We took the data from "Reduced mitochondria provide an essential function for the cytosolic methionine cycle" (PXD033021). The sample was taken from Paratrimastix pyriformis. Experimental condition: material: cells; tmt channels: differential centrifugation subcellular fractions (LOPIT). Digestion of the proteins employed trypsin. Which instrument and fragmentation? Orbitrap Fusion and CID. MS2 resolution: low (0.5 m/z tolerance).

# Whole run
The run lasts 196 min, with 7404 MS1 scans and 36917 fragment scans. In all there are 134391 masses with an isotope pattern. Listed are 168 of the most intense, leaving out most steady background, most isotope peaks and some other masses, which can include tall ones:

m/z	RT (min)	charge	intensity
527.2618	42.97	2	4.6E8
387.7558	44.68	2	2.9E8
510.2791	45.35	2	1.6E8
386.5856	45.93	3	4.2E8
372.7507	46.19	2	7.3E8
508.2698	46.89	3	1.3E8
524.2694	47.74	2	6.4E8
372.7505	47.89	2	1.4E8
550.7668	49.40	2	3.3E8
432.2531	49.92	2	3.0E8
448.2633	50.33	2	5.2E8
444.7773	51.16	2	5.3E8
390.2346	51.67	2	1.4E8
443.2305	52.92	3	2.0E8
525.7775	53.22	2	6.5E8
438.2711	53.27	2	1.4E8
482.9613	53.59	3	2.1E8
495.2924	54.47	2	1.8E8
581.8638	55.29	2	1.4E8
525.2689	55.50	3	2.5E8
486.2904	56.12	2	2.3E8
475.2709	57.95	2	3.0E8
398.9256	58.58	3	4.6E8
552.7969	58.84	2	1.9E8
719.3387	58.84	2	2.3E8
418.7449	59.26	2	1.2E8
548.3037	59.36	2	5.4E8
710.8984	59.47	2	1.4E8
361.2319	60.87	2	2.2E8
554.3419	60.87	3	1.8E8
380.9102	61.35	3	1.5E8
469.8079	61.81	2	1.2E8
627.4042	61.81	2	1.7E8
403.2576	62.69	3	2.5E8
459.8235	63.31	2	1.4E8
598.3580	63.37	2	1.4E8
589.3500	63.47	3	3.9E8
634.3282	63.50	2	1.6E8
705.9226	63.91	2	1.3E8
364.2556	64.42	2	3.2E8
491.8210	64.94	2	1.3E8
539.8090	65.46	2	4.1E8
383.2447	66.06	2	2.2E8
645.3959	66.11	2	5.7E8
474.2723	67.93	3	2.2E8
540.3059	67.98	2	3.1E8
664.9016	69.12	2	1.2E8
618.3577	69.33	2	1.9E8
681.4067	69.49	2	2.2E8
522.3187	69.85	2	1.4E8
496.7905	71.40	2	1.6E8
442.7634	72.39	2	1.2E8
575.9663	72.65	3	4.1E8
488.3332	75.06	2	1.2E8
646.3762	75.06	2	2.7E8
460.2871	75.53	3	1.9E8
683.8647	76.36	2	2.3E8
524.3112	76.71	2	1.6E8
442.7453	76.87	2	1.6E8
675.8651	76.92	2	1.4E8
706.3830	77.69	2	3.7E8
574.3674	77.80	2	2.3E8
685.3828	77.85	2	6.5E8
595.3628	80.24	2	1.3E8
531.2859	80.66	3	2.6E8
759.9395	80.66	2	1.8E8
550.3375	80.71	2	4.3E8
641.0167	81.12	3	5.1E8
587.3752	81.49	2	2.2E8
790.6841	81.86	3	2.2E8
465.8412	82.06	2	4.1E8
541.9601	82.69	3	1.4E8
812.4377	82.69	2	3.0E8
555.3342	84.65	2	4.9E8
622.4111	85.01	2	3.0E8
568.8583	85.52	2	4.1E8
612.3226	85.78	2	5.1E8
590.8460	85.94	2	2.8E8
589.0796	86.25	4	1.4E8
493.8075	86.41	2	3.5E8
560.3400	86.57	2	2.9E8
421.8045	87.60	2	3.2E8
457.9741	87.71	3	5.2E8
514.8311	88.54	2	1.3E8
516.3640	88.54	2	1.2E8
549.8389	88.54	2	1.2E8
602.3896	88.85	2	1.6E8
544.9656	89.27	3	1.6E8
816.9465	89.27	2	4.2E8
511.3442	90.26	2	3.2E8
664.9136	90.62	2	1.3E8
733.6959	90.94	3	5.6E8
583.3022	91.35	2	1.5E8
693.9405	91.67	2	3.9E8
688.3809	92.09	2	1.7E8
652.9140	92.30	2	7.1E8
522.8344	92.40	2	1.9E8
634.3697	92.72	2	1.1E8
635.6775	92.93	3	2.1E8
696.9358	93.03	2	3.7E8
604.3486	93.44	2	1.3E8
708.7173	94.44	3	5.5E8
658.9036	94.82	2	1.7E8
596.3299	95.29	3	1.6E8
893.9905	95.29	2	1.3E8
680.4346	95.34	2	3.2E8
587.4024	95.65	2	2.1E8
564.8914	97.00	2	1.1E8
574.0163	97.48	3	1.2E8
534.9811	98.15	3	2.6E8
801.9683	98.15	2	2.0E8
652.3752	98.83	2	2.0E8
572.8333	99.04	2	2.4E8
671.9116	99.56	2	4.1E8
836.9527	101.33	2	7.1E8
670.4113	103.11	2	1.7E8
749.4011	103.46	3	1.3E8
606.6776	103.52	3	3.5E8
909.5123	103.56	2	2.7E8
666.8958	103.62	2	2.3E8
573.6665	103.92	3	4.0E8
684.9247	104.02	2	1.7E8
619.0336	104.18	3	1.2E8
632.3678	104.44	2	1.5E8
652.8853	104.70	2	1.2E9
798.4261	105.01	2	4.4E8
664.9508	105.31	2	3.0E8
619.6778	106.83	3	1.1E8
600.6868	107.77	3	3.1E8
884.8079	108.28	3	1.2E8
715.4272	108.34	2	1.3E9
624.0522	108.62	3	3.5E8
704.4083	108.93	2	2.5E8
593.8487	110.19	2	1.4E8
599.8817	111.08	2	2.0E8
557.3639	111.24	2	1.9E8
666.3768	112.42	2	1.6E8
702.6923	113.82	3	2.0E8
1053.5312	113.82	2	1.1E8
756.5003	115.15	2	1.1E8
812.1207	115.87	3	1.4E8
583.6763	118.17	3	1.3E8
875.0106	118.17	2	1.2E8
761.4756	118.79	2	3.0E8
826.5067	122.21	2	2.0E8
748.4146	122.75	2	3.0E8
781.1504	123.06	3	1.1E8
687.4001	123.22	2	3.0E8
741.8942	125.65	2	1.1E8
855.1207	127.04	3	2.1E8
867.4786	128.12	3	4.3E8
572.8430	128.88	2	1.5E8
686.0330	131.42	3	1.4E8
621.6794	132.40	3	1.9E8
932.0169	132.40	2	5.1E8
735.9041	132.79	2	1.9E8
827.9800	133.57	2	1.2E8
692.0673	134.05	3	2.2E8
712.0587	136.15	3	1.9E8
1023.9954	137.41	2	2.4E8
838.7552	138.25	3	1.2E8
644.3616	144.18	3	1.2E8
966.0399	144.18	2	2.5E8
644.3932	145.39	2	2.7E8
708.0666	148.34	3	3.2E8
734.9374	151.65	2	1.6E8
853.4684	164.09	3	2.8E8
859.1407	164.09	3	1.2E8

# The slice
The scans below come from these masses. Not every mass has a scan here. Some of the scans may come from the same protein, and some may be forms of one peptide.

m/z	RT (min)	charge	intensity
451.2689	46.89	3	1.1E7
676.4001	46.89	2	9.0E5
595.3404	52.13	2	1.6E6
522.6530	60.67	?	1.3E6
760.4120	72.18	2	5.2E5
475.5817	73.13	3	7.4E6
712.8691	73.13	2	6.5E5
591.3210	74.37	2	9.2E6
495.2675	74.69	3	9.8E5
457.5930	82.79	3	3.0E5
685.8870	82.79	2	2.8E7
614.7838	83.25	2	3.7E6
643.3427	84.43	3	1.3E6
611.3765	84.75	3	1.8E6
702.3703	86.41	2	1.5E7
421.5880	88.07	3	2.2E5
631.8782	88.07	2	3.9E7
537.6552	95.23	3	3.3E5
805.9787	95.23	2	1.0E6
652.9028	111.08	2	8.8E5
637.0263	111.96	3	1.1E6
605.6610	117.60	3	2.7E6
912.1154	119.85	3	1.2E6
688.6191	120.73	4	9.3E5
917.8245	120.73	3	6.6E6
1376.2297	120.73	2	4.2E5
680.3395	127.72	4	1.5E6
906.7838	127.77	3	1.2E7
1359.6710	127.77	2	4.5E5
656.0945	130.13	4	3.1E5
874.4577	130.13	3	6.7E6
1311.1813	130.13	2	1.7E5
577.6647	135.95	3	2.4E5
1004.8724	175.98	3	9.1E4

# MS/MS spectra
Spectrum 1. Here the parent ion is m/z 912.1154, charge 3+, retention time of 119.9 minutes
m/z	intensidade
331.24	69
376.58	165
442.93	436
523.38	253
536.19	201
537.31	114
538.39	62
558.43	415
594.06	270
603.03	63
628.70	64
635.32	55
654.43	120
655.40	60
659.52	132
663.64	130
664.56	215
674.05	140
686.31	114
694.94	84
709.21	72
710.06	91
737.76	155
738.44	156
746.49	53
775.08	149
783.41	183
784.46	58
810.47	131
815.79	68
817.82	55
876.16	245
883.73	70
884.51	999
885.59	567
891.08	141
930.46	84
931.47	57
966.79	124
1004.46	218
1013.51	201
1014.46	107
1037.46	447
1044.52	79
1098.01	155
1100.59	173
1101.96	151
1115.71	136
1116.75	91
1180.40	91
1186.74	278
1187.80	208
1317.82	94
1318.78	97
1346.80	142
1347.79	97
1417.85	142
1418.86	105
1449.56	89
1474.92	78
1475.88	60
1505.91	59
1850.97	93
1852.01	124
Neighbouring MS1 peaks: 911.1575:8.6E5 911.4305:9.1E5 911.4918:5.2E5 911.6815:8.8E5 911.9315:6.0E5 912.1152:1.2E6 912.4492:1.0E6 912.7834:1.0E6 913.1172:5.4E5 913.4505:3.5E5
Peak annotations:
  884.51 y5
  885.59 y5 13C
  442.93 y5(2+)
  558.43 b8(2+)
  1186.74 b9
  594.06 b9(2+)
  523.38 y2
  1187.80 b9 13C
  1013.51 y6
  783.41 b5
  1100.59 y7
  737.76 b12(2+)
  775.08 y11(2+)
  1417.85 b11
  1346.80 b10
  674.05 b10(2+)
  1115.71 b8
  659.52 y9(2+)
  810.47 y12(2+)
  1852.01 b15 13C
  654.43 b4
  1014.46 y6 13C
  1418.86 b11 13C
  1347.79 b10 13C
  1317.82 y9
  1850.97 b15
  1116.75 b8 13C
  1180.40 b19(2+)
  694.94 y10(2+)
  1044.52 b7
  1474.92 b12
  331.24 b1
  1475.88 b12 13C
  655.40 b4 13C
  784.46 b5 13C
  817.82 b13(2+)
ID: (+229.16)-TPLLEFNAAC(+57.02)AGC(+57.02)SEPTYM(+15.99)K(+229.16)
Estimated confidence: very high, 99%
From: Pyruvate:ferredoxin oxidoreductase (PAPYR_7937, A0ABQ8UEB4)

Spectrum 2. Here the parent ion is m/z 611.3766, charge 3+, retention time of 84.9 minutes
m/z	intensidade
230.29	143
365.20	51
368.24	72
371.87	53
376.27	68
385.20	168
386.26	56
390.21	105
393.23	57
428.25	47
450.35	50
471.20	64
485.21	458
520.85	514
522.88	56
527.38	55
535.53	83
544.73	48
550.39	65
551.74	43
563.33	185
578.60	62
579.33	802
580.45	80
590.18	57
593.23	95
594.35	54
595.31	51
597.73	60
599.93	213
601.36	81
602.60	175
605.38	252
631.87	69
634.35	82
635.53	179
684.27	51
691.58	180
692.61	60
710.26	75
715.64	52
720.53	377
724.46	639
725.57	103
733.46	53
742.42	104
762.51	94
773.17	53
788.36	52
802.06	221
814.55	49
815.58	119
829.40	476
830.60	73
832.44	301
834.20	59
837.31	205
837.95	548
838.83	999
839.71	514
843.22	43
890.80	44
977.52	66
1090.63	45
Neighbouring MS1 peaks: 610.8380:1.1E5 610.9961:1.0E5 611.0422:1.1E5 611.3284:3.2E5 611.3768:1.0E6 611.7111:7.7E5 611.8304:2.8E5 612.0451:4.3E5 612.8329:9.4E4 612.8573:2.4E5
Peak annotations:
  724.46 b10(2+) or y4-18
  829.40 b12(2+)
  720.53 y12(2+)
  605.38 p-18(3+)
  599.93 y9(2+)
  563.33 b3
  691.58 b5 or y11(2+)
  635.53 y10(2+)
  385.20 y3
  742.42 y4
  762.51 b6
  634.35 b4
  368.24 y3-17
  977.52 b8
  393.23 b1
  386.26 y3 13C
  371.87 y4(2+)
  773.17 b11(2+)
  365.20 a1
  450.35 b2
  428.25 y5(2+)
  1090.63 b9
ID: (+229.16)-YGLAGASQIK(+229.16)PIR
Estimated confidence: very high, 99%
From: ABC transporter F family member 1 (PAPYR_3329, A0ABQ8UQK7)

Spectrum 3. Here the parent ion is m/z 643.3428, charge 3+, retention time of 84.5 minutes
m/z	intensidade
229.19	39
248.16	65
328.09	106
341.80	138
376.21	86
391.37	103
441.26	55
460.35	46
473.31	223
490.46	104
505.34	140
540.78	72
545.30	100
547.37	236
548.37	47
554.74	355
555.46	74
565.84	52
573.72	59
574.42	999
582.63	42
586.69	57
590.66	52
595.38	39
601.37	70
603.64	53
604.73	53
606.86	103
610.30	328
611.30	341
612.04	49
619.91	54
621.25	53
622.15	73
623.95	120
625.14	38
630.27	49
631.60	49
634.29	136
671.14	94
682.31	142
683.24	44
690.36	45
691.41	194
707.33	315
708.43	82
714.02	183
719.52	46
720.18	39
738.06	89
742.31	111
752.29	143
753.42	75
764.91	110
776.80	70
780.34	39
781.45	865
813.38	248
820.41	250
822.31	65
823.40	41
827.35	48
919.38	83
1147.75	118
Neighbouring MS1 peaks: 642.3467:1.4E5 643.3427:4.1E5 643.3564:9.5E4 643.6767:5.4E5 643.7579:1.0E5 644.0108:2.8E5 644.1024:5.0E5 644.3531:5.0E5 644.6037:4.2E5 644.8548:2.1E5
Peak annotations:
  574.42 y8(2+)
  781.45 b5
  554.74 b8(2+)
  611.30 b9(2+)
  707.33 y4
  820.41 y5
  547.37 y3
  473.31 y2-17
  691.41 b10(2+)
  682.31 b4
  505.34 b7(2+) or y11(3+)
  341.80 b4(2+)
  623.95 y9(2+)
  1147.75 y8
  490.46 y2
  391.37 b5(2+)
  545.30 b3
  376.21 y1
  919.38 y6
  708.43 y4 13C
  548.37 y3 13C
  460.35 y6(2+)
  690.36 y4-17
  683.24 b4 13C
ID: (+229.16)-DAEHVPMVLC(+57.02)GNK(+229.16)
Estimated confidence: very high, 99%
From: transketolase (PAPYR_458, A0ABQ8UYJ8)

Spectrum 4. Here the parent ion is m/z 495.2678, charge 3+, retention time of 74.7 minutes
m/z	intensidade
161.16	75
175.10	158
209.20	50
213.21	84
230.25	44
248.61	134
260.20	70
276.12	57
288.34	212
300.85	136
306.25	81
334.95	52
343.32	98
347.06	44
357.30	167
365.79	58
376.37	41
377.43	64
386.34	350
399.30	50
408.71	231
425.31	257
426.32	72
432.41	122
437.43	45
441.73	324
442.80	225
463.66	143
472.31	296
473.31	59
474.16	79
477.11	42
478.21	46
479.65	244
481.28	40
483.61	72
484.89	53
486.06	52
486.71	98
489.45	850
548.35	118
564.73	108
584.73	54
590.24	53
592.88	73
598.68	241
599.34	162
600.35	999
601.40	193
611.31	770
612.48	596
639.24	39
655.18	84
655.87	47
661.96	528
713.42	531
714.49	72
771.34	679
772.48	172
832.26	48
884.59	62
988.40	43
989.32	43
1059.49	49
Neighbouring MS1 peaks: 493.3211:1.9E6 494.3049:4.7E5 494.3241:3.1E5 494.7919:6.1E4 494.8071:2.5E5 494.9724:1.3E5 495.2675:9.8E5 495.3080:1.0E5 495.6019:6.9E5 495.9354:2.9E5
Peak annotations:
  600.35 b3
  489.45 p-18(3+)
  611.31 y5
  771.34 y6
  713.42 b4
  386.34 y6(2+)
  472.31 b2
  425.31 y3
  598.68 b8(2+)
  288.34 y2
  601.40 b3 13C
  772.48 y6 13C
  357.30 b4(2+)
  175.10 y1
  300.85 b3(2+)
  248.61 y4(2+)
  343.32 b1
  213.21 y3(2+)
  655.18 b9(2+)
  306.25 y5(2+)
  714.49 b4 13C
  426.32 y3 13C
  473.31 b2 13C
  1059.49 b7
  437.43 b5(2+)
  988.40 b6
ID: (+229.16)-LEQLC(+57.02)DAHIR
Estimated confidence: very high, 99%
From: ABC transporter F family member 1 (PAPYR_3329, A0ABQ8UQK7)

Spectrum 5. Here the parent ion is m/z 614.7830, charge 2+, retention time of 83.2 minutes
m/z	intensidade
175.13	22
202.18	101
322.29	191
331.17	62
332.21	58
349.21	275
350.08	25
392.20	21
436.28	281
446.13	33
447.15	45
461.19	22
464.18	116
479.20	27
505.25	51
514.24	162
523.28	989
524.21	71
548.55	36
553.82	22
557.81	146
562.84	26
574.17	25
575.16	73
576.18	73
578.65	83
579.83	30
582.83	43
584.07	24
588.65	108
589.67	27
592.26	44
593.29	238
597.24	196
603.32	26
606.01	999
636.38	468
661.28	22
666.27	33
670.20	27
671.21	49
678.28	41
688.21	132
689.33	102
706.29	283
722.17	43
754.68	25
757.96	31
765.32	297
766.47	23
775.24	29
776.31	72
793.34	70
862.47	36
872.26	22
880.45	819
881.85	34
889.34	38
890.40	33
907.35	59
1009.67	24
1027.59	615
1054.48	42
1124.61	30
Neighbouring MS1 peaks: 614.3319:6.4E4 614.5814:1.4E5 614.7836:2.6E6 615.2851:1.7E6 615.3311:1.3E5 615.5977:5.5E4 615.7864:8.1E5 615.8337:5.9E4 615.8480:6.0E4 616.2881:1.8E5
Peak annotations:
  606.01 p-18(2+)
  523.28 y4
  880.45 y7
  1027.59 y8
  636.38 y5
  765.32 y6 or a7
  706.29 b6
  436.28 y3
  349.21 b3
  593.29 b5
  322.29 y2
  514.24 y8(2+)
  557.81 y9(2+)
  688.21 b6-18
  464.18 b4
  202.18 b2
  575.16 b5-18
  776.31 b7-17
  524.21 y4 13C
  793.34 b7
  331.17 b3-18
  907.35 b8
  447.15 b4-17
  1054.48 b9
  889.34 b8-18
  862.47 y7-18
  446.13 b4-18
  350.08 b3 13C
  175.13 y1
ID: NSFDEISNFR
Estimated confidence: very high, 99%
From: transketolase (PAPYR_458, A0ABQ8UYJ8)

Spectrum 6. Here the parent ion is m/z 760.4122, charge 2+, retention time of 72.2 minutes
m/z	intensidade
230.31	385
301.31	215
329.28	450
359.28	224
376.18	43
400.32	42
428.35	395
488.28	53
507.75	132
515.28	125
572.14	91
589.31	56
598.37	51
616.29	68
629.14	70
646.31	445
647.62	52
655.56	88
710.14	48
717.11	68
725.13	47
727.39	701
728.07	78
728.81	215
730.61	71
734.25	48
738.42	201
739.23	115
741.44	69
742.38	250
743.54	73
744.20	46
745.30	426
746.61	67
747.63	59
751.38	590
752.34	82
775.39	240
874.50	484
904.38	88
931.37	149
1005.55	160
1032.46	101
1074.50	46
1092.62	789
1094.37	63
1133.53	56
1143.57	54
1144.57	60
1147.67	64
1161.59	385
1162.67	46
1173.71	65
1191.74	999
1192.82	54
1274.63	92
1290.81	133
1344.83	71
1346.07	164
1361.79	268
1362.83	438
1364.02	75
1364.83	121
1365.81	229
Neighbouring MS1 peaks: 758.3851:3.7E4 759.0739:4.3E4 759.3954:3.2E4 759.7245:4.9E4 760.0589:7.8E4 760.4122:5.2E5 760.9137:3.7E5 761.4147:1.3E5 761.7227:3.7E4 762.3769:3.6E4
Peak annotations:
  1191.74 y11
  1092.62 y10
  727.39 b5-18
  751.38 p-18(2+)
  874.50 b6
  329.28 b1
  646.31 y6
  745.30 b5
  428.35 b2
  1161.59 b9
  775.39 y7
  359.28 y3
  301.31 a1
  1005.55 y9
  515.28 b3
  1032.46 b8
  1274.63 b10
  904.38 y8
  616.29 b4
  1173.71 y11-18
  1144.57 b9-17
  589.31 y5
  1133.53 a9
  1192.82 y11 13C
  1143.57 b9-18
  488.28 y4
  598.37 b4-18
  1162.67 b9 13C
  1074.50 y10-18
  400.32 a2
ID: (+229.16)-VVSTQ(+0.98)EGTELAR
Estimated confidence: very high, 99%
From: transketolase (PAPYR_458, A0ABQ8UYJ8)

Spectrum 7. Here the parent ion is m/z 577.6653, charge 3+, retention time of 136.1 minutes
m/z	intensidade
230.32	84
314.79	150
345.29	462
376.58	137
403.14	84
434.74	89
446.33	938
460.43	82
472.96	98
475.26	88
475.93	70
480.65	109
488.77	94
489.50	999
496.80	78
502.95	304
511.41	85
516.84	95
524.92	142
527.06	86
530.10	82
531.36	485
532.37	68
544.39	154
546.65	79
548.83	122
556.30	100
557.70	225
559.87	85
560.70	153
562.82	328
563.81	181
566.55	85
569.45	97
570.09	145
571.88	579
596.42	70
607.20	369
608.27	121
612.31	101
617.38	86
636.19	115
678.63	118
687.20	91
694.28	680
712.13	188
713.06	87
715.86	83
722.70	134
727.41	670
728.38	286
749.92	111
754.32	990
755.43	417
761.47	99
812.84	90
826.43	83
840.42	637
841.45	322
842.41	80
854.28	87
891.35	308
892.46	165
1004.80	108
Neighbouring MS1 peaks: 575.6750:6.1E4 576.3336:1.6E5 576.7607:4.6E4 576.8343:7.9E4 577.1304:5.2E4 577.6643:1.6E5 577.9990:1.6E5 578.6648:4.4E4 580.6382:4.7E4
Peak annotations:
  489.50 b7(2+)
  754.32 y6
  446.33 y7(2+)
  694.28 b10(2+)
  727.41 b5
  840.42 b6
  571.88 p-18(3+)
  531.36 b3
  345.29 y3
  755.43 y6 13C
  607.20 y5
  562.82 b8(2+)
  841.45 b6 13C
  891.35 y7
  502.95 y8(2+)
  728.38 b5 13C
  892.46 y7 13C
  722.70 b11(2+)
  608.27 y5 13C
  636.19 b9(2+)
  532.37 b3 13C
ID: (+229.16)-TSIPVLHFFDGLR
Estimated confidence: very high, 99%
From: Pyruvate:ferredoxin oxidoreductase (PAPYR_7937, A0ABQ8UEB4)

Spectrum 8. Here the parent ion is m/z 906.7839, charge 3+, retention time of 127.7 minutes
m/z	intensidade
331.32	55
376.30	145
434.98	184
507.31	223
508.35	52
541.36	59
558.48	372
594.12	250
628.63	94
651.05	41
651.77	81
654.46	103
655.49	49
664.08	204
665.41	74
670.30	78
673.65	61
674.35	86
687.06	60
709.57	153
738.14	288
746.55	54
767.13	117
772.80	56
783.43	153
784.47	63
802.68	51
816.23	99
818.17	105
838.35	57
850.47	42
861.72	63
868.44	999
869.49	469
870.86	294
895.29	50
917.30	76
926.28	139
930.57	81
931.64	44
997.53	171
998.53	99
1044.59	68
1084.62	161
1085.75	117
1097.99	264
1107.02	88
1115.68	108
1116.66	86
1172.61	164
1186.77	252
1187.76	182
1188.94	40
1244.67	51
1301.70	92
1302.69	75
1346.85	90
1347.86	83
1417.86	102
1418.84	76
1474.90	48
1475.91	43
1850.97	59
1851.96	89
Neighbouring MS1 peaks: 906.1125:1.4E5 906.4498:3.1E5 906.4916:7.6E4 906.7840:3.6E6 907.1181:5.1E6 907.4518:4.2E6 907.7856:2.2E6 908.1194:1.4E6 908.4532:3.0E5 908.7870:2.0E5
Compared with scan 1, this peptide measures about 15.99 Da lighter. Shared peaks include scan 1's b9, b10, b10(2+), b11, b12, b12(2+), b13(2+) and b15. Shifted by that mass, divided by the ion's charge: scan 1's y2 to 507.31, y5 to 868.44, y5(2+) to 434.98, y6 to 997.53, y7 to 1084.62.
Peak annotations:
  868.44 y5
  869.49 y5 13C
  558.48 b8(2+)
  738.14 b12(2+)
  1097.99 b18-18(2+) or b18-17(2+)
  1186.77 b9
  507.31 y2
  434.98 y5(2+)
  1187.76 b9 13C
  997.53 y6
  1084.62 y7
  783.43 b5
  709.57 b11(2+)
  376.30 y1
  926.28 b15(2+)
  1085.75 y7 13C
  767.13 y11(2+)
  1115.68 b8
  818.17 b13(2+)
  654.46 b4
  1417.86 b11
  998.53 y6 13C
  1301.70 y9
  1346.85 b10
  1116.66 b8 13C
  674.35 b10(2+)
  1347.86 b10 13C
  930.57 b6
  670.30 y3
  1418.84 b11 13C
  1302.69 y9 13C
  1044.59 b7
  784.47 b5 13C
  861.72 b14(2+)
  687.06 y10(2+)
  541.36 b3
  1850.97 b15
  331.32 b1
  508.35 y2 13C
  1244.67 y8
  802.68 y12(2+)
  655.49 b4 13C
  1474.90 b12
  931.64 b6 13C
  1475.91 b12 13C
  850.47 y5-18
ID: (+229.16)-TPLLEFNAAC(+57.02)AGC(+57.02)SEPTYMK(+229.16)
Estimated confidence: very high, 99%
From: Pyruvate:ferredoxin oxidoreductase (PAPYR_7937, A0ABQ8UEB4)

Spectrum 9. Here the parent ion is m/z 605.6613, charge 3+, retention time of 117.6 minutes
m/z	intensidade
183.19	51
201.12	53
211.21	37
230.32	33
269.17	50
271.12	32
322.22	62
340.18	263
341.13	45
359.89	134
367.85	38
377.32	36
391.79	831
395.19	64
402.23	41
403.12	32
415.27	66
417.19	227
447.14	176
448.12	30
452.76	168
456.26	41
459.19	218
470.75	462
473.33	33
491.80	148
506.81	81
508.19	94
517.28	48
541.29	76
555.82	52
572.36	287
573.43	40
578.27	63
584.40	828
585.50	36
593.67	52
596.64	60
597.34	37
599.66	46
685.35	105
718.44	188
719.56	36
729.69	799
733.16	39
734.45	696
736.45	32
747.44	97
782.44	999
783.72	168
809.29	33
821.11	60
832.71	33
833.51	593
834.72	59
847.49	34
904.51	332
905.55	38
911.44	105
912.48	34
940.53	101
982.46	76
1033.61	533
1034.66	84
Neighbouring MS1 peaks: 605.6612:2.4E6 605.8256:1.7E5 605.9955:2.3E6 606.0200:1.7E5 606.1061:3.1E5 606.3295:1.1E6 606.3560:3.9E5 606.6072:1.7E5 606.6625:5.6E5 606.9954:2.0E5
Peak annotations:
  782.44 y6
  391.79 y6(2+)
  734.45 b4
  833.51 b5
  1033.61 b7
  904.51 b6
  572.36 y4
  459.19 y3
  452.76 b6(2+)
  491.80 y8(2+)
  685.35 y5
  911.44 y7
  747.44 b11(2+)
  508.19 b7-18(2+)
  1034.66 b7 13C
  982.46 y8
  541.29 y9(2+)
  322.22 y2
  821.11 b12(2+)
  517.28 b7(2+)
  456.26 y7(2+)
  573.43 y4 13C
  905.55 b6 13C
  377.32 b1
  912.48 y7 13C
ID: (+229.16)-FLDEVAEPILHM(+15.99)R
Estimated confidence: very high, 99%
From: Pyruvate:ferredoxin oxidoreductase (PAPYR_7937, A0ABQ8UEB4)

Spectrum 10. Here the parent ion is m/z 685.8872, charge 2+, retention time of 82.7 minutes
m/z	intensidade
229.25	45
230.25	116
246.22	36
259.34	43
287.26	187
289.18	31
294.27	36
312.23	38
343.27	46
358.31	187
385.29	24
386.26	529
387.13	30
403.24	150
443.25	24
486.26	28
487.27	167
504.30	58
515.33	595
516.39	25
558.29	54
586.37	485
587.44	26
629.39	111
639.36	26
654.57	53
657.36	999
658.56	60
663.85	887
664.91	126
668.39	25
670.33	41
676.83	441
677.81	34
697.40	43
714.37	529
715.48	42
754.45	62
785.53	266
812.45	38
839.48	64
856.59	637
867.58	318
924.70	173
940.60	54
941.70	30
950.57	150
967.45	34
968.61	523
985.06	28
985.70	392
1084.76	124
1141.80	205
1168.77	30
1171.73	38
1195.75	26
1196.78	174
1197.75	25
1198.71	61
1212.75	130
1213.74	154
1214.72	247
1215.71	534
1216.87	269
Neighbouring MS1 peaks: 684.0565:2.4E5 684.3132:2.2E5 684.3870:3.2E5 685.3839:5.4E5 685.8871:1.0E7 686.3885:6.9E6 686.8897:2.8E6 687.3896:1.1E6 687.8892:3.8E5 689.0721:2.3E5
Peak annotations:
  657.36 b5
  856.59 y8
  515.33 b3
  386.26 b2
  714.37 y6
  968.61 b8
  586.37 b4
  676.83 p-18(2+)
  985.70 y9
  867.58 b7
  785.53 y7
  287.26 b1
  358.31 a2
  1196.78 b10
  487.27 a3 or y4-17
  950.57 b8-18
  403.24 y3
  1084.76 y10
  629.39 a5
  754.45 b6
  658.56 b5 13C
  504.30 y4
  558.29 a4
  940.60 a8
  697.40 y6-17
  259.34 a1
  715.48 y6 13C
  289.18 y2-17
  387.13 b2 13C
  1168.77 a10
  486.26 y4-18
  639.36 b5-18
  587.44 b4 13C
  516.39 b3 13C
  1197.75 b10 13C
  385.29 y3-18
ID: (+229.16)-GVEAAPLTPMR
Estimated confidence: very high, 99%
From: Pyruvate:ferredoxin oxidoreductase (PAPYR_7937, A0ABQ8UEB4)

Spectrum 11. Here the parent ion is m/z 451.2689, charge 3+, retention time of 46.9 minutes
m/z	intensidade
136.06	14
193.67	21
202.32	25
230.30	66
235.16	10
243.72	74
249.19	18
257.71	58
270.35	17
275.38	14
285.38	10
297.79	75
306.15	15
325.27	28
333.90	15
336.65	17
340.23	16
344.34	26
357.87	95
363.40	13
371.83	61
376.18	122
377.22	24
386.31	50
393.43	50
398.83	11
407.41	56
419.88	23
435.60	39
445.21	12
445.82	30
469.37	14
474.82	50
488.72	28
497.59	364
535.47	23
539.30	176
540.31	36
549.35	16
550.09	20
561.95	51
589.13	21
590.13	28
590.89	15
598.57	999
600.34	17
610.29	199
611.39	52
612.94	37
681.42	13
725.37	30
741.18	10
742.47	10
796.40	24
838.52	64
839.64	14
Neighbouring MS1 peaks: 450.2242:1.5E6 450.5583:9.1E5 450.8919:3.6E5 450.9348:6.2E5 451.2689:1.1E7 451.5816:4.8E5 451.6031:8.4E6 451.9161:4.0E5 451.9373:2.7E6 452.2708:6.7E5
Peak annotations:
  610.29 y3
  539.30 y2
  376.18 y1
  838.52 y5
  257.71 b2(2+)
  407.41 b5(2+)
  386.31 b1
  540.31 y2 13C
  488.72 b6(2+)
  377.22 y1 13C
  419.88 y5(2+)
  193.67 b1(2+)
  839.64 y5 13C
ID: (+229.16)-RQPMAYK(+229.16)
Estimated confidence: very high, 99%
From: transketolase (PAPYR_458, A0ABQ8UYJ8)

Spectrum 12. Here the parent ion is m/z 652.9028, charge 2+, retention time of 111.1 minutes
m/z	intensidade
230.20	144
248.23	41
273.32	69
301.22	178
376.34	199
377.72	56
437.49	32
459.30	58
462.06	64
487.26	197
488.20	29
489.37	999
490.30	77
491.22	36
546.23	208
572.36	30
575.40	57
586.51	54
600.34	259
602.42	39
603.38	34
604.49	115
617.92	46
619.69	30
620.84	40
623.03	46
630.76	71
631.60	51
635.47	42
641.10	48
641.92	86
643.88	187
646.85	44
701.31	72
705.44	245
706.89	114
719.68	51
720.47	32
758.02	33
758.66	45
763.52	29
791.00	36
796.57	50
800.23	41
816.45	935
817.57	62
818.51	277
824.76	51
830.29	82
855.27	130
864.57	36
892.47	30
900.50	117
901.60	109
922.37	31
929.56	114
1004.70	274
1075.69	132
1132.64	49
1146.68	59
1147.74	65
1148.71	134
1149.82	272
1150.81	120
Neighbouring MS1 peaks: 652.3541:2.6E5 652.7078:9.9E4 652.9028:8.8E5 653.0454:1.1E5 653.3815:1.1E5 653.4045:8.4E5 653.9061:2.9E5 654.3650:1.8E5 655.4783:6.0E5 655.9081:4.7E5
Peak annotations:
  489.37 y2
  816.45 b5
  818.51 y5
  1004.70 y6
  600.34 b3
  705.44 y4
  376.34 y1
  487.26 b2
  643.88 p-18(2+)
  301.22 b1
  604.49 y3
  929.56 b6
  490.30 y2 13C
  701.31 b4
  273.32 a1
  817.57 b5 13C
  459.30 a2
  572.36 a3
  488.20 b2 13C
ID: (+229.16)-AWLTDIK(+229.16)
Estimated confidence: very high, 99%
From: ABC transporter F family member 1 (PAPYR_3329, A0ABQ8UQK7)

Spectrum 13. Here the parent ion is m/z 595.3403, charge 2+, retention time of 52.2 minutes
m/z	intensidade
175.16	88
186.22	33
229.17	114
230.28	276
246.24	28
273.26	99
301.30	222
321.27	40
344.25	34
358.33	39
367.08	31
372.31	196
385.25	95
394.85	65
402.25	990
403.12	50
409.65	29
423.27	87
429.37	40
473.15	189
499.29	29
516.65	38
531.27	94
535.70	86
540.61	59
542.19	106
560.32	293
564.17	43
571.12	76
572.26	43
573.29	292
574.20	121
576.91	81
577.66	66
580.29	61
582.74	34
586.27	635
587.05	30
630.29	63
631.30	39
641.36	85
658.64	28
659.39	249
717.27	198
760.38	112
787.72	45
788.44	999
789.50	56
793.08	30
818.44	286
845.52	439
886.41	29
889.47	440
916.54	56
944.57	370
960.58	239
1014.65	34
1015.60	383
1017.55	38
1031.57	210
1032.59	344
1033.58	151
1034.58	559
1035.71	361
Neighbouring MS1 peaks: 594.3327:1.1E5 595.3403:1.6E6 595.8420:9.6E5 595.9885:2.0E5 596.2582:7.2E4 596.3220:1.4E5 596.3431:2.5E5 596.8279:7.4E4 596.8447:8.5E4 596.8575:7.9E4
Peak annotations:
  788.44 b6
  402.25 y4
  586.27 p-18(2+)
  889.47 y9
  845.52 b7
  1015.60 b9
  944.57 b8
  560.32 b4
  818.44 y8
  659.39 b5
  301.30 b1
  717.27 y7
  372.31 b2
  473.15 b3
  229.17 y2-17
  542.19 b4-18
  273.26 a1
  385.25 y4-17
  531.27 y5
  175.16 y1
  641.36 b5-18
  630.29 y6
  789.50 b6 13C
  916.54 a8
  403.12 y4 13C
  344.25 a2
  409.65 y8(2+)
  246.24 y2
ID: (+229.16)-AATSVEGVAR
Estimated confidence: very high, 99%
From: transketolase (PAPYR_458, A0ABQ8UYJ8)

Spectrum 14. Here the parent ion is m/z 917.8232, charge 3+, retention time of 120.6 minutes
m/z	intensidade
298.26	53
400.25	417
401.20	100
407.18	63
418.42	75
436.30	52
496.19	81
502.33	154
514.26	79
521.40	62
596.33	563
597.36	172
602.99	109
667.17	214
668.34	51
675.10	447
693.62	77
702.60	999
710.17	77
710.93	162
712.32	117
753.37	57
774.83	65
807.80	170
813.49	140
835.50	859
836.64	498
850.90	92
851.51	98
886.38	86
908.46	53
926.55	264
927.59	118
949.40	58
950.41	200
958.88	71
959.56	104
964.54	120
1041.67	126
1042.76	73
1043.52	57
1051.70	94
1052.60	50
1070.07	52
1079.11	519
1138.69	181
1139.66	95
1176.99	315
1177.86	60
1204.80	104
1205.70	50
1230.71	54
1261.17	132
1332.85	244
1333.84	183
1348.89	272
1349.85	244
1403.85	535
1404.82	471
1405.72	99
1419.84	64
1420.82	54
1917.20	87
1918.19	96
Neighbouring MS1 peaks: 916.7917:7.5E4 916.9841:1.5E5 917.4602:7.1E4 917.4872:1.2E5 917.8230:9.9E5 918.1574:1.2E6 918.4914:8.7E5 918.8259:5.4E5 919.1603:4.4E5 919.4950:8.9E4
Peak annotations:
  702.60 b11(2+)
  835.50 y9
  596.33 y6
  1403.85 b11
  836.64 y9 13C
  1404.82 b11 13C
  675.10 y14(2+)
  400.25 y4
  1176.99 b21(2+)
  1348.89 y14
  926.55 b7
  1332.85 b10
  1349.85 y14 13C
  667.17 b10(2+) or y7
  950.41 b16-18(2+) or b16-17(2+)
  1333.84 b10 13C
  1138.69 y12
  597.36 y6 13C
  807.80 b13(2+)
  502.33 b3
  813.49 b6
  1041.67 b8
  964.54 y10
  927.59 b7 13C
  712.32 b5
  602.99 b9(2+)
  1204.80 b9
  401.20 y4 13C
  1918.19 b16 13C
  1139.66 y12 13C
  1051.70 y11
  850.90 b14(2+)
  1917.20 b16
  418.42 y9(2+)
  1042.76 b8 13C
  958.88 b16(2+)
  774.83 y16(2+)
  1419.84 y15
  521.40 b8(2+)
  1420.82 y15 13C
  908.46 b7-18
  1052.60 y11 13C
  1205.70 b9 13C
ID: (+229.16)-GTNPLTIDYQAPISSEPAAPVPAGR
Estimated confidence: very high, 99%
From: Pyruvate:ferredoxin oxidoreductase (PAPYR_7937, A0ABQ8UEB4)

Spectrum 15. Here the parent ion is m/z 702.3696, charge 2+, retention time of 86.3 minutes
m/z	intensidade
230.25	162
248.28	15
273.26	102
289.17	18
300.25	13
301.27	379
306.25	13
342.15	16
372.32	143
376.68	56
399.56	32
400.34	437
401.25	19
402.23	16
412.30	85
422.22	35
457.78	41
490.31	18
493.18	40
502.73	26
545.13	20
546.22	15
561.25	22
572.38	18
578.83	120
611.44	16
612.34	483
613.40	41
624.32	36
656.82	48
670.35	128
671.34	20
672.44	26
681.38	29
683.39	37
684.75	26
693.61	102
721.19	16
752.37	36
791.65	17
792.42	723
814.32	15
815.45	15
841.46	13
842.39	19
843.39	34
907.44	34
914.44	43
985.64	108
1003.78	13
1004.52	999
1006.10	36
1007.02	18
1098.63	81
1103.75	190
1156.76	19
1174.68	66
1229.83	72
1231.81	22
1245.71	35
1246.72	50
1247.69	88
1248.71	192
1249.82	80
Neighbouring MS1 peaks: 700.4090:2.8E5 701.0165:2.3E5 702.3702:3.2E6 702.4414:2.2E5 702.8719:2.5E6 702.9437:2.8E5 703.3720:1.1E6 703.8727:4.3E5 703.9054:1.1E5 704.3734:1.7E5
Peak annotations:
  1004.52 y9
  792.42 y7
  612.34 b4
  400.34 b2
  301.27 b1
  1103.75 y10
  372.32 a2
  985.64 b8
  273.26 a1
  693.61 p-18(2+)
  1098.63 b9
  1229.83 b10
  914.44 b7
  613.40 b4 13C
  683.39 b5
  907.44 y8
  843.39 b6
  502.73 y9(2+)
  561.25 y5
  490.31 y4
  306.25 y2
ID: (+229.16)-AVPDAC(+57.02)AAIMR
Estimated confidence: very high, 99%
From: Pyruvate:ferredoxin oxidoreductase (PAPYR_7937, A0ABQ8UEB4)

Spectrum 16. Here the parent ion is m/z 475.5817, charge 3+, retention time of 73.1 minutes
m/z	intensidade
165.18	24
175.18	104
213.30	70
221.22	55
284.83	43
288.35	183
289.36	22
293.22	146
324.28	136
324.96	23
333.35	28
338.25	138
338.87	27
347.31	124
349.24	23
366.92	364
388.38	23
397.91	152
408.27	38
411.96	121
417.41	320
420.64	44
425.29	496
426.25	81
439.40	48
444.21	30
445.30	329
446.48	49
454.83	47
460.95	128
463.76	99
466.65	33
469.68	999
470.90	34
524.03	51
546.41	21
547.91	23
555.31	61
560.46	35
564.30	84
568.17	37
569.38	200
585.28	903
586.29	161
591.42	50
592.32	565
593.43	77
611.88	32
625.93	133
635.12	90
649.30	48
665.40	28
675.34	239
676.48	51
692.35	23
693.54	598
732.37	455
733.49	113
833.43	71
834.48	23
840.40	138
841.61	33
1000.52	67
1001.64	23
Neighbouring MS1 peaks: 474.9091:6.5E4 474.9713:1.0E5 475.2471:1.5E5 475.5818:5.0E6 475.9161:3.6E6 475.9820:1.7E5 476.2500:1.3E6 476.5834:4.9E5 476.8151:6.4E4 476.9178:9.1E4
Peak annotations:
  469.68 p-18(3+)
  585.28 y4
  693.54 b5
  592.32 b4
  425.29 y3
  732.37 y5
  366.92 y5(2+)
  445.30 b3
  417.41 y6(2+)
  675.34 b5-18
  569.38 b8(2+)
  288.35 y2
  586.29 y4 13C
  293.22 y4(2+)
  338.25 b5-18(2+)
  840.40 b6
  625.93 b9(2+)
  347.31 b5(2+)
  411.96 b6-18(2+)
  733.49 y5 13C
  175.18 y1
  564.30 a4
  426.25 y3 13C
  593.43 b4 13C
  833.43 y6
  213.30 y3(2+)
  1000.52 b7
  676.48 b5-18 13C
  446.48 b3 13C
  547.91 y9(2+)
  388.38 b2
  1001.64 b7 13C
  834.48 y6 13C
ID: (+229.16)-TGGFTFC(+57.02)HLR
Estimated confidence: very high, 99%
From: Pyruvate:ferredoxin oxidoreductase (PAPYR_7937, A0ABQ8UEB4)

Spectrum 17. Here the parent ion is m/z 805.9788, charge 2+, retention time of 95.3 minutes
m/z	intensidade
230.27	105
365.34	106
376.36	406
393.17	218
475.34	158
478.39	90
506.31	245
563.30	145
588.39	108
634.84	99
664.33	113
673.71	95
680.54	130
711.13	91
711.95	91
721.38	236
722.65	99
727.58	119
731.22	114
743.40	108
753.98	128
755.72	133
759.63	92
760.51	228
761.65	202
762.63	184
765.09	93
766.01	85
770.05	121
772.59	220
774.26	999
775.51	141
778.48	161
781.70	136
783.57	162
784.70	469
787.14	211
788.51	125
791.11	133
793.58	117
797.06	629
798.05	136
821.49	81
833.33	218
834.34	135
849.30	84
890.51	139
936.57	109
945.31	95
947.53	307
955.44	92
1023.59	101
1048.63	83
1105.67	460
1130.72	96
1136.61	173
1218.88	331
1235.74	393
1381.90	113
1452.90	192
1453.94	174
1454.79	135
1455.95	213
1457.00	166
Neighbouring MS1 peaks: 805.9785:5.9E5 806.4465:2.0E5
Peak annotations:
  797.06 p-18(2+)
  1105.67 y10
  376.36 y1
  1235.74 b11
  1218.88 y11
  947.53 y8
  506.31 b2
  721.38 b5
  760.51 b6-18
  833.33 y6
  393.17 b1
  1136.61 b10
  778.48 b6
  475.34 y2
  563.30 b3
  890.51 y7
  834.34 y6 13C
  664.33 b4
  936.57 b8
  588.39 y3
  365.34 a1
  1023.59 b9
  478.39 a2
  849.30 b7
  1048.63 y9
ID: (+229.16)-YLGTGGASSLVK(+229.16)
Estimated confidence: very high, 99%
From: Uncharacterized protein (PAPYR_10778, A0ABQ8U576)

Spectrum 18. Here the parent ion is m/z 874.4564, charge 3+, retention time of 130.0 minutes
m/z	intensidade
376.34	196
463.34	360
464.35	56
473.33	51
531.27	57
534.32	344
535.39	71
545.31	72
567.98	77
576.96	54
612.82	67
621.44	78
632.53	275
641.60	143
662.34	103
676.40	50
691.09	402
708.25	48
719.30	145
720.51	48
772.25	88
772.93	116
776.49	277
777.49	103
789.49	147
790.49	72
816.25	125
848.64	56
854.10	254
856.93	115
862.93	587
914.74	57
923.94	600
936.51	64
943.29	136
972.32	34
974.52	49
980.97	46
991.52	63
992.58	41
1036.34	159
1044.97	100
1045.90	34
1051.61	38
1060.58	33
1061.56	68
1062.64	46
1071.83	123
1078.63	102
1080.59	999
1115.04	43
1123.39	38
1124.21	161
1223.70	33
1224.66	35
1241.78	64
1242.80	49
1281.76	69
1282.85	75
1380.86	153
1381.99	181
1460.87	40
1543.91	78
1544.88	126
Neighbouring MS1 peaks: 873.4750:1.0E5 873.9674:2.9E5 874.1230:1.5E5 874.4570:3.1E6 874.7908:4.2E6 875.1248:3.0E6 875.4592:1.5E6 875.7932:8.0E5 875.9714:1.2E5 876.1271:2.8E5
Peak annotations:
  923.94 b14(2+)
  691.09 b10(2+)
  463.34 y2
  534.32 y3
  776.49 y6
  376.34 y1
  1380.86 b10
  789.49 b5
  719.30 y5
  641.60 b9(2+)
  943.29 b15-18(2+)
  816.25 b12(2+)
  777.49 y6 13C
  662.34 y4
  1078.63 y9
  1044.97 b17(2+)
  772.25 b11(2+)
  1543.91 b11
  621.44 y10(2+)
  545.31 b3
  790.49 b5 13C
  535.39 y3 13C
  1281.76 b9
  1061.56 y9-17
  1241.78 y10
  936.51 b6
  991.52 y8
  464.35 y2 13C
  676.40 b4
  974.52 y8-17
  1242.80 y10 13C
  1062.64 y9-17 13C
  992.58 y8 13C
  1051.61 b7
  1224.66 y10-17
  1060.58 y9-18
  1223.70 y10-18
ID: (+229.16)-TTIMIFDTEVYSNTGGQASK(+229.16)
Estimated confidence: very high, 99%
From: Pyruvate:ferredoxin oxidoreductase (PAPYR_7937, A0ABQ8UEB4)

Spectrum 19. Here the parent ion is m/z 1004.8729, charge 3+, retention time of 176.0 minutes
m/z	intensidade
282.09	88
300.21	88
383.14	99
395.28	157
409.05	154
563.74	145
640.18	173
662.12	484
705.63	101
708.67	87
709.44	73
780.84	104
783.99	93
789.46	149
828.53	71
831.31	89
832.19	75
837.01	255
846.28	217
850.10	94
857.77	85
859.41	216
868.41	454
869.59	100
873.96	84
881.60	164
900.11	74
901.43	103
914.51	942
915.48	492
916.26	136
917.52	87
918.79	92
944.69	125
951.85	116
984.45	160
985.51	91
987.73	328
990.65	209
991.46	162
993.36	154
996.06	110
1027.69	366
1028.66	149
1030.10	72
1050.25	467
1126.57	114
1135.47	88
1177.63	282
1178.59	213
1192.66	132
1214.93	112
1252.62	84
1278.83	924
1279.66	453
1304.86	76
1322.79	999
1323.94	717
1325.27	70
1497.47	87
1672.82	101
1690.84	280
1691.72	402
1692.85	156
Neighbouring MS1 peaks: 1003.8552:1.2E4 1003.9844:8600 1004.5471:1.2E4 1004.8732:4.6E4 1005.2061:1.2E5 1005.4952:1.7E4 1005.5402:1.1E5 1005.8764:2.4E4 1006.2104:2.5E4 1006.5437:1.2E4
Peak annotations:
  1322.79 y12
  914.51 y8
  1278.83 b10
  1323.94 y12 13C
  915.48 y8 13C
  662.12 y12(2+)
  1050.25 b18(2+)
  868.41 y16(2+)
  1279.66 b10 13C
  1027.69 y9
  1177.63 b9
  1690.84 b14
  837.01 b14-18(2+)
  846.28 b14(2+)
  1178.59 b9 13C
  984.45 b17-18(2+)
  789.46 b13(2+)
  1028.66 y9 13C
  1126.57 y10
  1672.82 b14-18
  918.79 y17(2+)
  1304.86 y12-18
ID: (+229.16)-FSVGLDN(+0.98)DVTPDSLPVVLPLSEEALR
Estimated confidence: moderate, 75%
From: Pyruvate:ferredoxin oxidoreductase (PAPYR_7937, A0ABQ8UEB4), if the peptide is right

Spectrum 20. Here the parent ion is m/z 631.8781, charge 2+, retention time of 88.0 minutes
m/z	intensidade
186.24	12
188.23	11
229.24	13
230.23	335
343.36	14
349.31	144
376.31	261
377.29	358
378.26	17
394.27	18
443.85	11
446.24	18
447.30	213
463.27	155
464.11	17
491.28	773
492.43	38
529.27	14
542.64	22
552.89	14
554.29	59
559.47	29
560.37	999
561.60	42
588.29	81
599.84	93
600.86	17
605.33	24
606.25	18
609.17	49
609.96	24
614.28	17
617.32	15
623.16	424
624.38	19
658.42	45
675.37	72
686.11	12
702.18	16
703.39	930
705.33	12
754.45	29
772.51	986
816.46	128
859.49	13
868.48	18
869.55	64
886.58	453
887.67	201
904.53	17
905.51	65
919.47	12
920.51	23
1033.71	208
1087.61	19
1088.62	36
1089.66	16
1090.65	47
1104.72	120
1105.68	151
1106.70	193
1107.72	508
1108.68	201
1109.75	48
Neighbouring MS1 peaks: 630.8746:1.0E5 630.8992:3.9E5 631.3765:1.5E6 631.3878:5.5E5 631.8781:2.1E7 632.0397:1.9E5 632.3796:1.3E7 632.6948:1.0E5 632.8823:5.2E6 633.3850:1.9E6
Peak annotations:
  560.37 a3 or y3
  772.51 y5
  703.39 b4
  491.28 b2
  886.58 y6
  623.16 p-18(2+)
  377.29 b1
  376.31 y1
  447.30 y2
  887.67 y6 13C
  463.27 a2
  349.31 a1
  816.46 b5
  588.29 b3
  658.42 y4-17
  492.43 b2 13C
  754.45 y5-18
  378.26 b1 13C
ID: (+229.16)-FNPDLAK(+229.16)
Estimated confidence: very high, 99%
From: Pyruvate:ferredoxin oxidoreductase (PAPYR_7937, A0ABQ8UEB4)

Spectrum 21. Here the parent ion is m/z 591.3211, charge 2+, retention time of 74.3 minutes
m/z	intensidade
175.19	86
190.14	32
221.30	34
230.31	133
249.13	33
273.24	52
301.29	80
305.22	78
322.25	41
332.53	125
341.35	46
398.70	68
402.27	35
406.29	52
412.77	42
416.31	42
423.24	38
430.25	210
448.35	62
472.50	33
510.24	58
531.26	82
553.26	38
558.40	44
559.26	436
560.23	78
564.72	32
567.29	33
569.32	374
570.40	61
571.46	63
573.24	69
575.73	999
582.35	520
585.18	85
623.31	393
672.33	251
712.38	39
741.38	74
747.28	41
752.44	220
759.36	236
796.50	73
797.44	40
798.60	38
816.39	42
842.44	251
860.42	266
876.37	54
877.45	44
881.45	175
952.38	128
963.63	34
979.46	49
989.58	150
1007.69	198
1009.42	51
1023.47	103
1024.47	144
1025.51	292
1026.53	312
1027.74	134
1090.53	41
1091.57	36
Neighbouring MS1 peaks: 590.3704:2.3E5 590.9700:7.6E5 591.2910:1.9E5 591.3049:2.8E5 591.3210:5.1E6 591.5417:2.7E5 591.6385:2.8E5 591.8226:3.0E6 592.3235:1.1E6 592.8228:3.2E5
Peak annotations:
  582.35 p-18(2+)
  559.26 b3
  623.31 y5
  860.42 b6
  842.44 b6-18
  672.33 b4
  759.36 b5
  752.44 y6
  430.25 b2
  881.45 y7
  989.58 b7-18
  175.19 y1
  531.26 a3
  301.29 b1
  305.22 y2-17
  560.23 b3 13C
  741.38 b5-18
  510.24 y4
  273.24 a1
  406.29 y3-17
  322.25 y2
  423.24 y3
  402.27 a2
ID: (+229.16)-AEELSTFR
Estimated confidence: very high, 99%
From: transketolase (PAPYR_458, A0ABQ8UYJ8)

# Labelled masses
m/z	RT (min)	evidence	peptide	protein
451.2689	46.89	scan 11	(+229.16)-RQPMAYK(+229.16)	transketolase (A0ABQ8UYJ8)
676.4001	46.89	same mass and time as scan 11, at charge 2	(+229.16)-RQPMAYK(+229.16)	transketolase (A0ABQ8UYJ8)
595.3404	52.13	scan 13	(+229.16)-AATSVEGVAR	transketolase (A0ABQ8UYJ8)
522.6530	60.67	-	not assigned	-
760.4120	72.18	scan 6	(+229.16)-VVSTQ(+0.98)EGTELAR	transketolase (A0ABQ8UYJ8)
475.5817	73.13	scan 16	(+229.16)-TGGFTFC(+57.02)HLR	Pyruvate:ferredoxin oxidoreductase (A0ABQ8UEB4)
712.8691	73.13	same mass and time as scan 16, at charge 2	(+229.16)-TGGFTFC(+57.02)HLR	Pyruvate:ferredoxin oxidoreductase (A0ABQ8UEB4)
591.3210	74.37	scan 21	(+229.16)-AEELSTFR	transketolase (A0ABQ8UYJ8)
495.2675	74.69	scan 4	(+229.16)-LEQLC(+57.02)DAHIR	ABC transporter F family member 1 (A0ABQ8UQK7)
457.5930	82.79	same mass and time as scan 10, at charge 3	(+229.16)-GVEAAPLTPMR	Pyruvate:ferredoxin oxidoreductase (A0ABQ8UEB4)
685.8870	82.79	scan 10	(+229.16)-GVEAAPLTPMR	Pyruvate:ferredoxin oxidoreductase (A0ABQ8UEB4)
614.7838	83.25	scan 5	NSFDEISNFR	transketolase (A0ABQ8UYJ8)
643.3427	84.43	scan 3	(+229.16)-DAEHVPMVLC(+57.02)GNK(+229.16)	transketolase (A0ABQ8UYJ8)
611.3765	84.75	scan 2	(+229.16)-YGLAGASQIK(+229.16)PIR	ABC transporter F family member 1 (A0ABQ8UQK7)
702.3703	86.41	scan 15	(+229.16)-AVPDAC(+57.02)AAIMR	Pyruvate:ferredoxin oxidoreductase (A0ABQ8UEB4)
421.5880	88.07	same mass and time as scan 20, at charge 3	(+229.16)-FNPDLAK(+229.16)	Pyruvate:ferredoxin oxidoreductase (A0ABQ8UEB4)
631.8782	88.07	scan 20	(+229.16)-FNPDLAK(+229.16)	Pyruvate:ferredoxin oxidoreductase (A0ABQ8UEB4)
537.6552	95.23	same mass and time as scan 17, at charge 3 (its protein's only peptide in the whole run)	(+229.16)-YLGTGGASSLVK(+229.16)	Uncharacterized protein (A0ABQ8U576) (rests on one peptide)
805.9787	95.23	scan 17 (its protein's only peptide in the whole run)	(+229.16)-YLGTGGASSLVK(+229.16)	Uncharacterized protein (A0ABQ8U576) (rests on one peptide)
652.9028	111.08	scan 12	(+229.16)-AWLTDIK(+229.16)	ABC transporter F family member 1 (A0ABQ8UQK7)
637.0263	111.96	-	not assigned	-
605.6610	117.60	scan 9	(+229.16)-FLDEVAEPILHM(+15.99)R	Pyruvate:ferredoxin oxidoreductase (A0ABQ8UEB4)
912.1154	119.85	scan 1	(+229.16)-TPLLEFNAAC(+57.02)AGC(+57.02)SEPTYM(+15.99)K(+229.16)	Pyruvate:ferredoxin oxidoreductase (A0ABQ8UEB4)
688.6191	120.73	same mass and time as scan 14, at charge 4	(+229.16)-GTNPLTIDYQAPISSEPAAPVPAGR	Pyruvate:ferredoxin oxidoreductase (A0ABQ8UEB4)
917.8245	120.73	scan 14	(+229.16)-GTNPLTIDYQAPISSEPAAPVPAGR	Pyruvate:ferredoxin oxidoreductase (A0ABQ8UEB4)
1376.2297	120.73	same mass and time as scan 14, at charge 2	(+229.16)-GTNPLTIDYQAPISSEPAAPVPAGR	Pyruvate:ferredoxin oxidoreductase (A0ABQ8UEB4)
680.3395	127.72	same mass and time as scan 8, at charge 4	(+229.16)-TPLLEFNAAC(+57.02)AGC(+57.02)SEPTYMK(+229.16)	Pyruvate:ferredoxin oxidoreductase (A0ABQ8UEB4)
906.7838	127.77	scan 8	(+229.16)-TPLLEFNAAC(+57.02)AGC(+57.02)SEPTYMK(+229.16)	Pyruvate:ferredoxin oxidoreductase (A0ABQ8UEB4)
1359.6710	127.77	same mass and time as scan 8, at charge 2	(+229.16)-TPLLEFNAAC(+57.02)AGC(+57.02)SEPTYMK(+229.16)	Pyruvate:ferredoxin oxidoreductase (A0ABQ8UEB4)
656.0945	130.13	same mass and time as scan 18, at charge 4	(+229.16)-TTIMIFDTEVYSNTGGQASK(+229.16)	Pyruvate:ferredoxin oxidoreductase (A0ABQ8UEB4)
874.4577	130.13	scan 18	(+229.16)-TTIMIFDTEVYSNTGGQASK(+229.16)	Pyruvate:ferredoxin oxidoreductase (A0ABQ8UEB4)
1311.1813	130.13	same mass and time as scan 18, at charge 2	(+229.16)-TTIMIFDTEVYSNTGGQASK(+229.16)	Pyruvate:ferredoxin oxidoreductase (A0ABQ8UEB4)
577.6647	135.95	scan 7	(+229.16)-TSIPVLHFFDGLR	Pyruvate:ferredoxin oxidoreductase (A0ABQ8UEB4)
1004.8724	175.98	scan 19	(+229.16)-FSVGLDN(+0.98)DVTPDSLPVVLPLSEEALR (uncertain)	Pyruvate:ferredoxin oxidoreductase (A0ABQ8UEB4), if the peptide is right

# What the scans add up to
- Scans 1, 7, 8, 9, 10, 14, 15, 16, 18 and 20: 9 peptides of Pyruvate:ferredoxin oxidoreductase (PAPYR_7937, A0ABQ8UEB4). These scans cover residues 165-177, 240-250, 507-516, 684-696, 855-874, 958-968, 1009-1028, 1126-1132 and 1134-1158 of its 1274 residues. Scan 19 may belong here too.
- Scans 2, 4 and 12: 3 peptides of ABC transporter F family member 1 (PAPYR_3329, A0ABQ8UQK7). These scans cover residues 73-82, 307-313 and 1629-1641 of its 1714 residues.
- Scans 3, 5, 6, 11, 13 and 21: 6 peptides of transketolase (PAPYR_458, A0ABQ8UYJ8). These scans cover residues 58-67, 75-87, 96-107, 258-265, 705-714 and 767-773 of its 854 residues.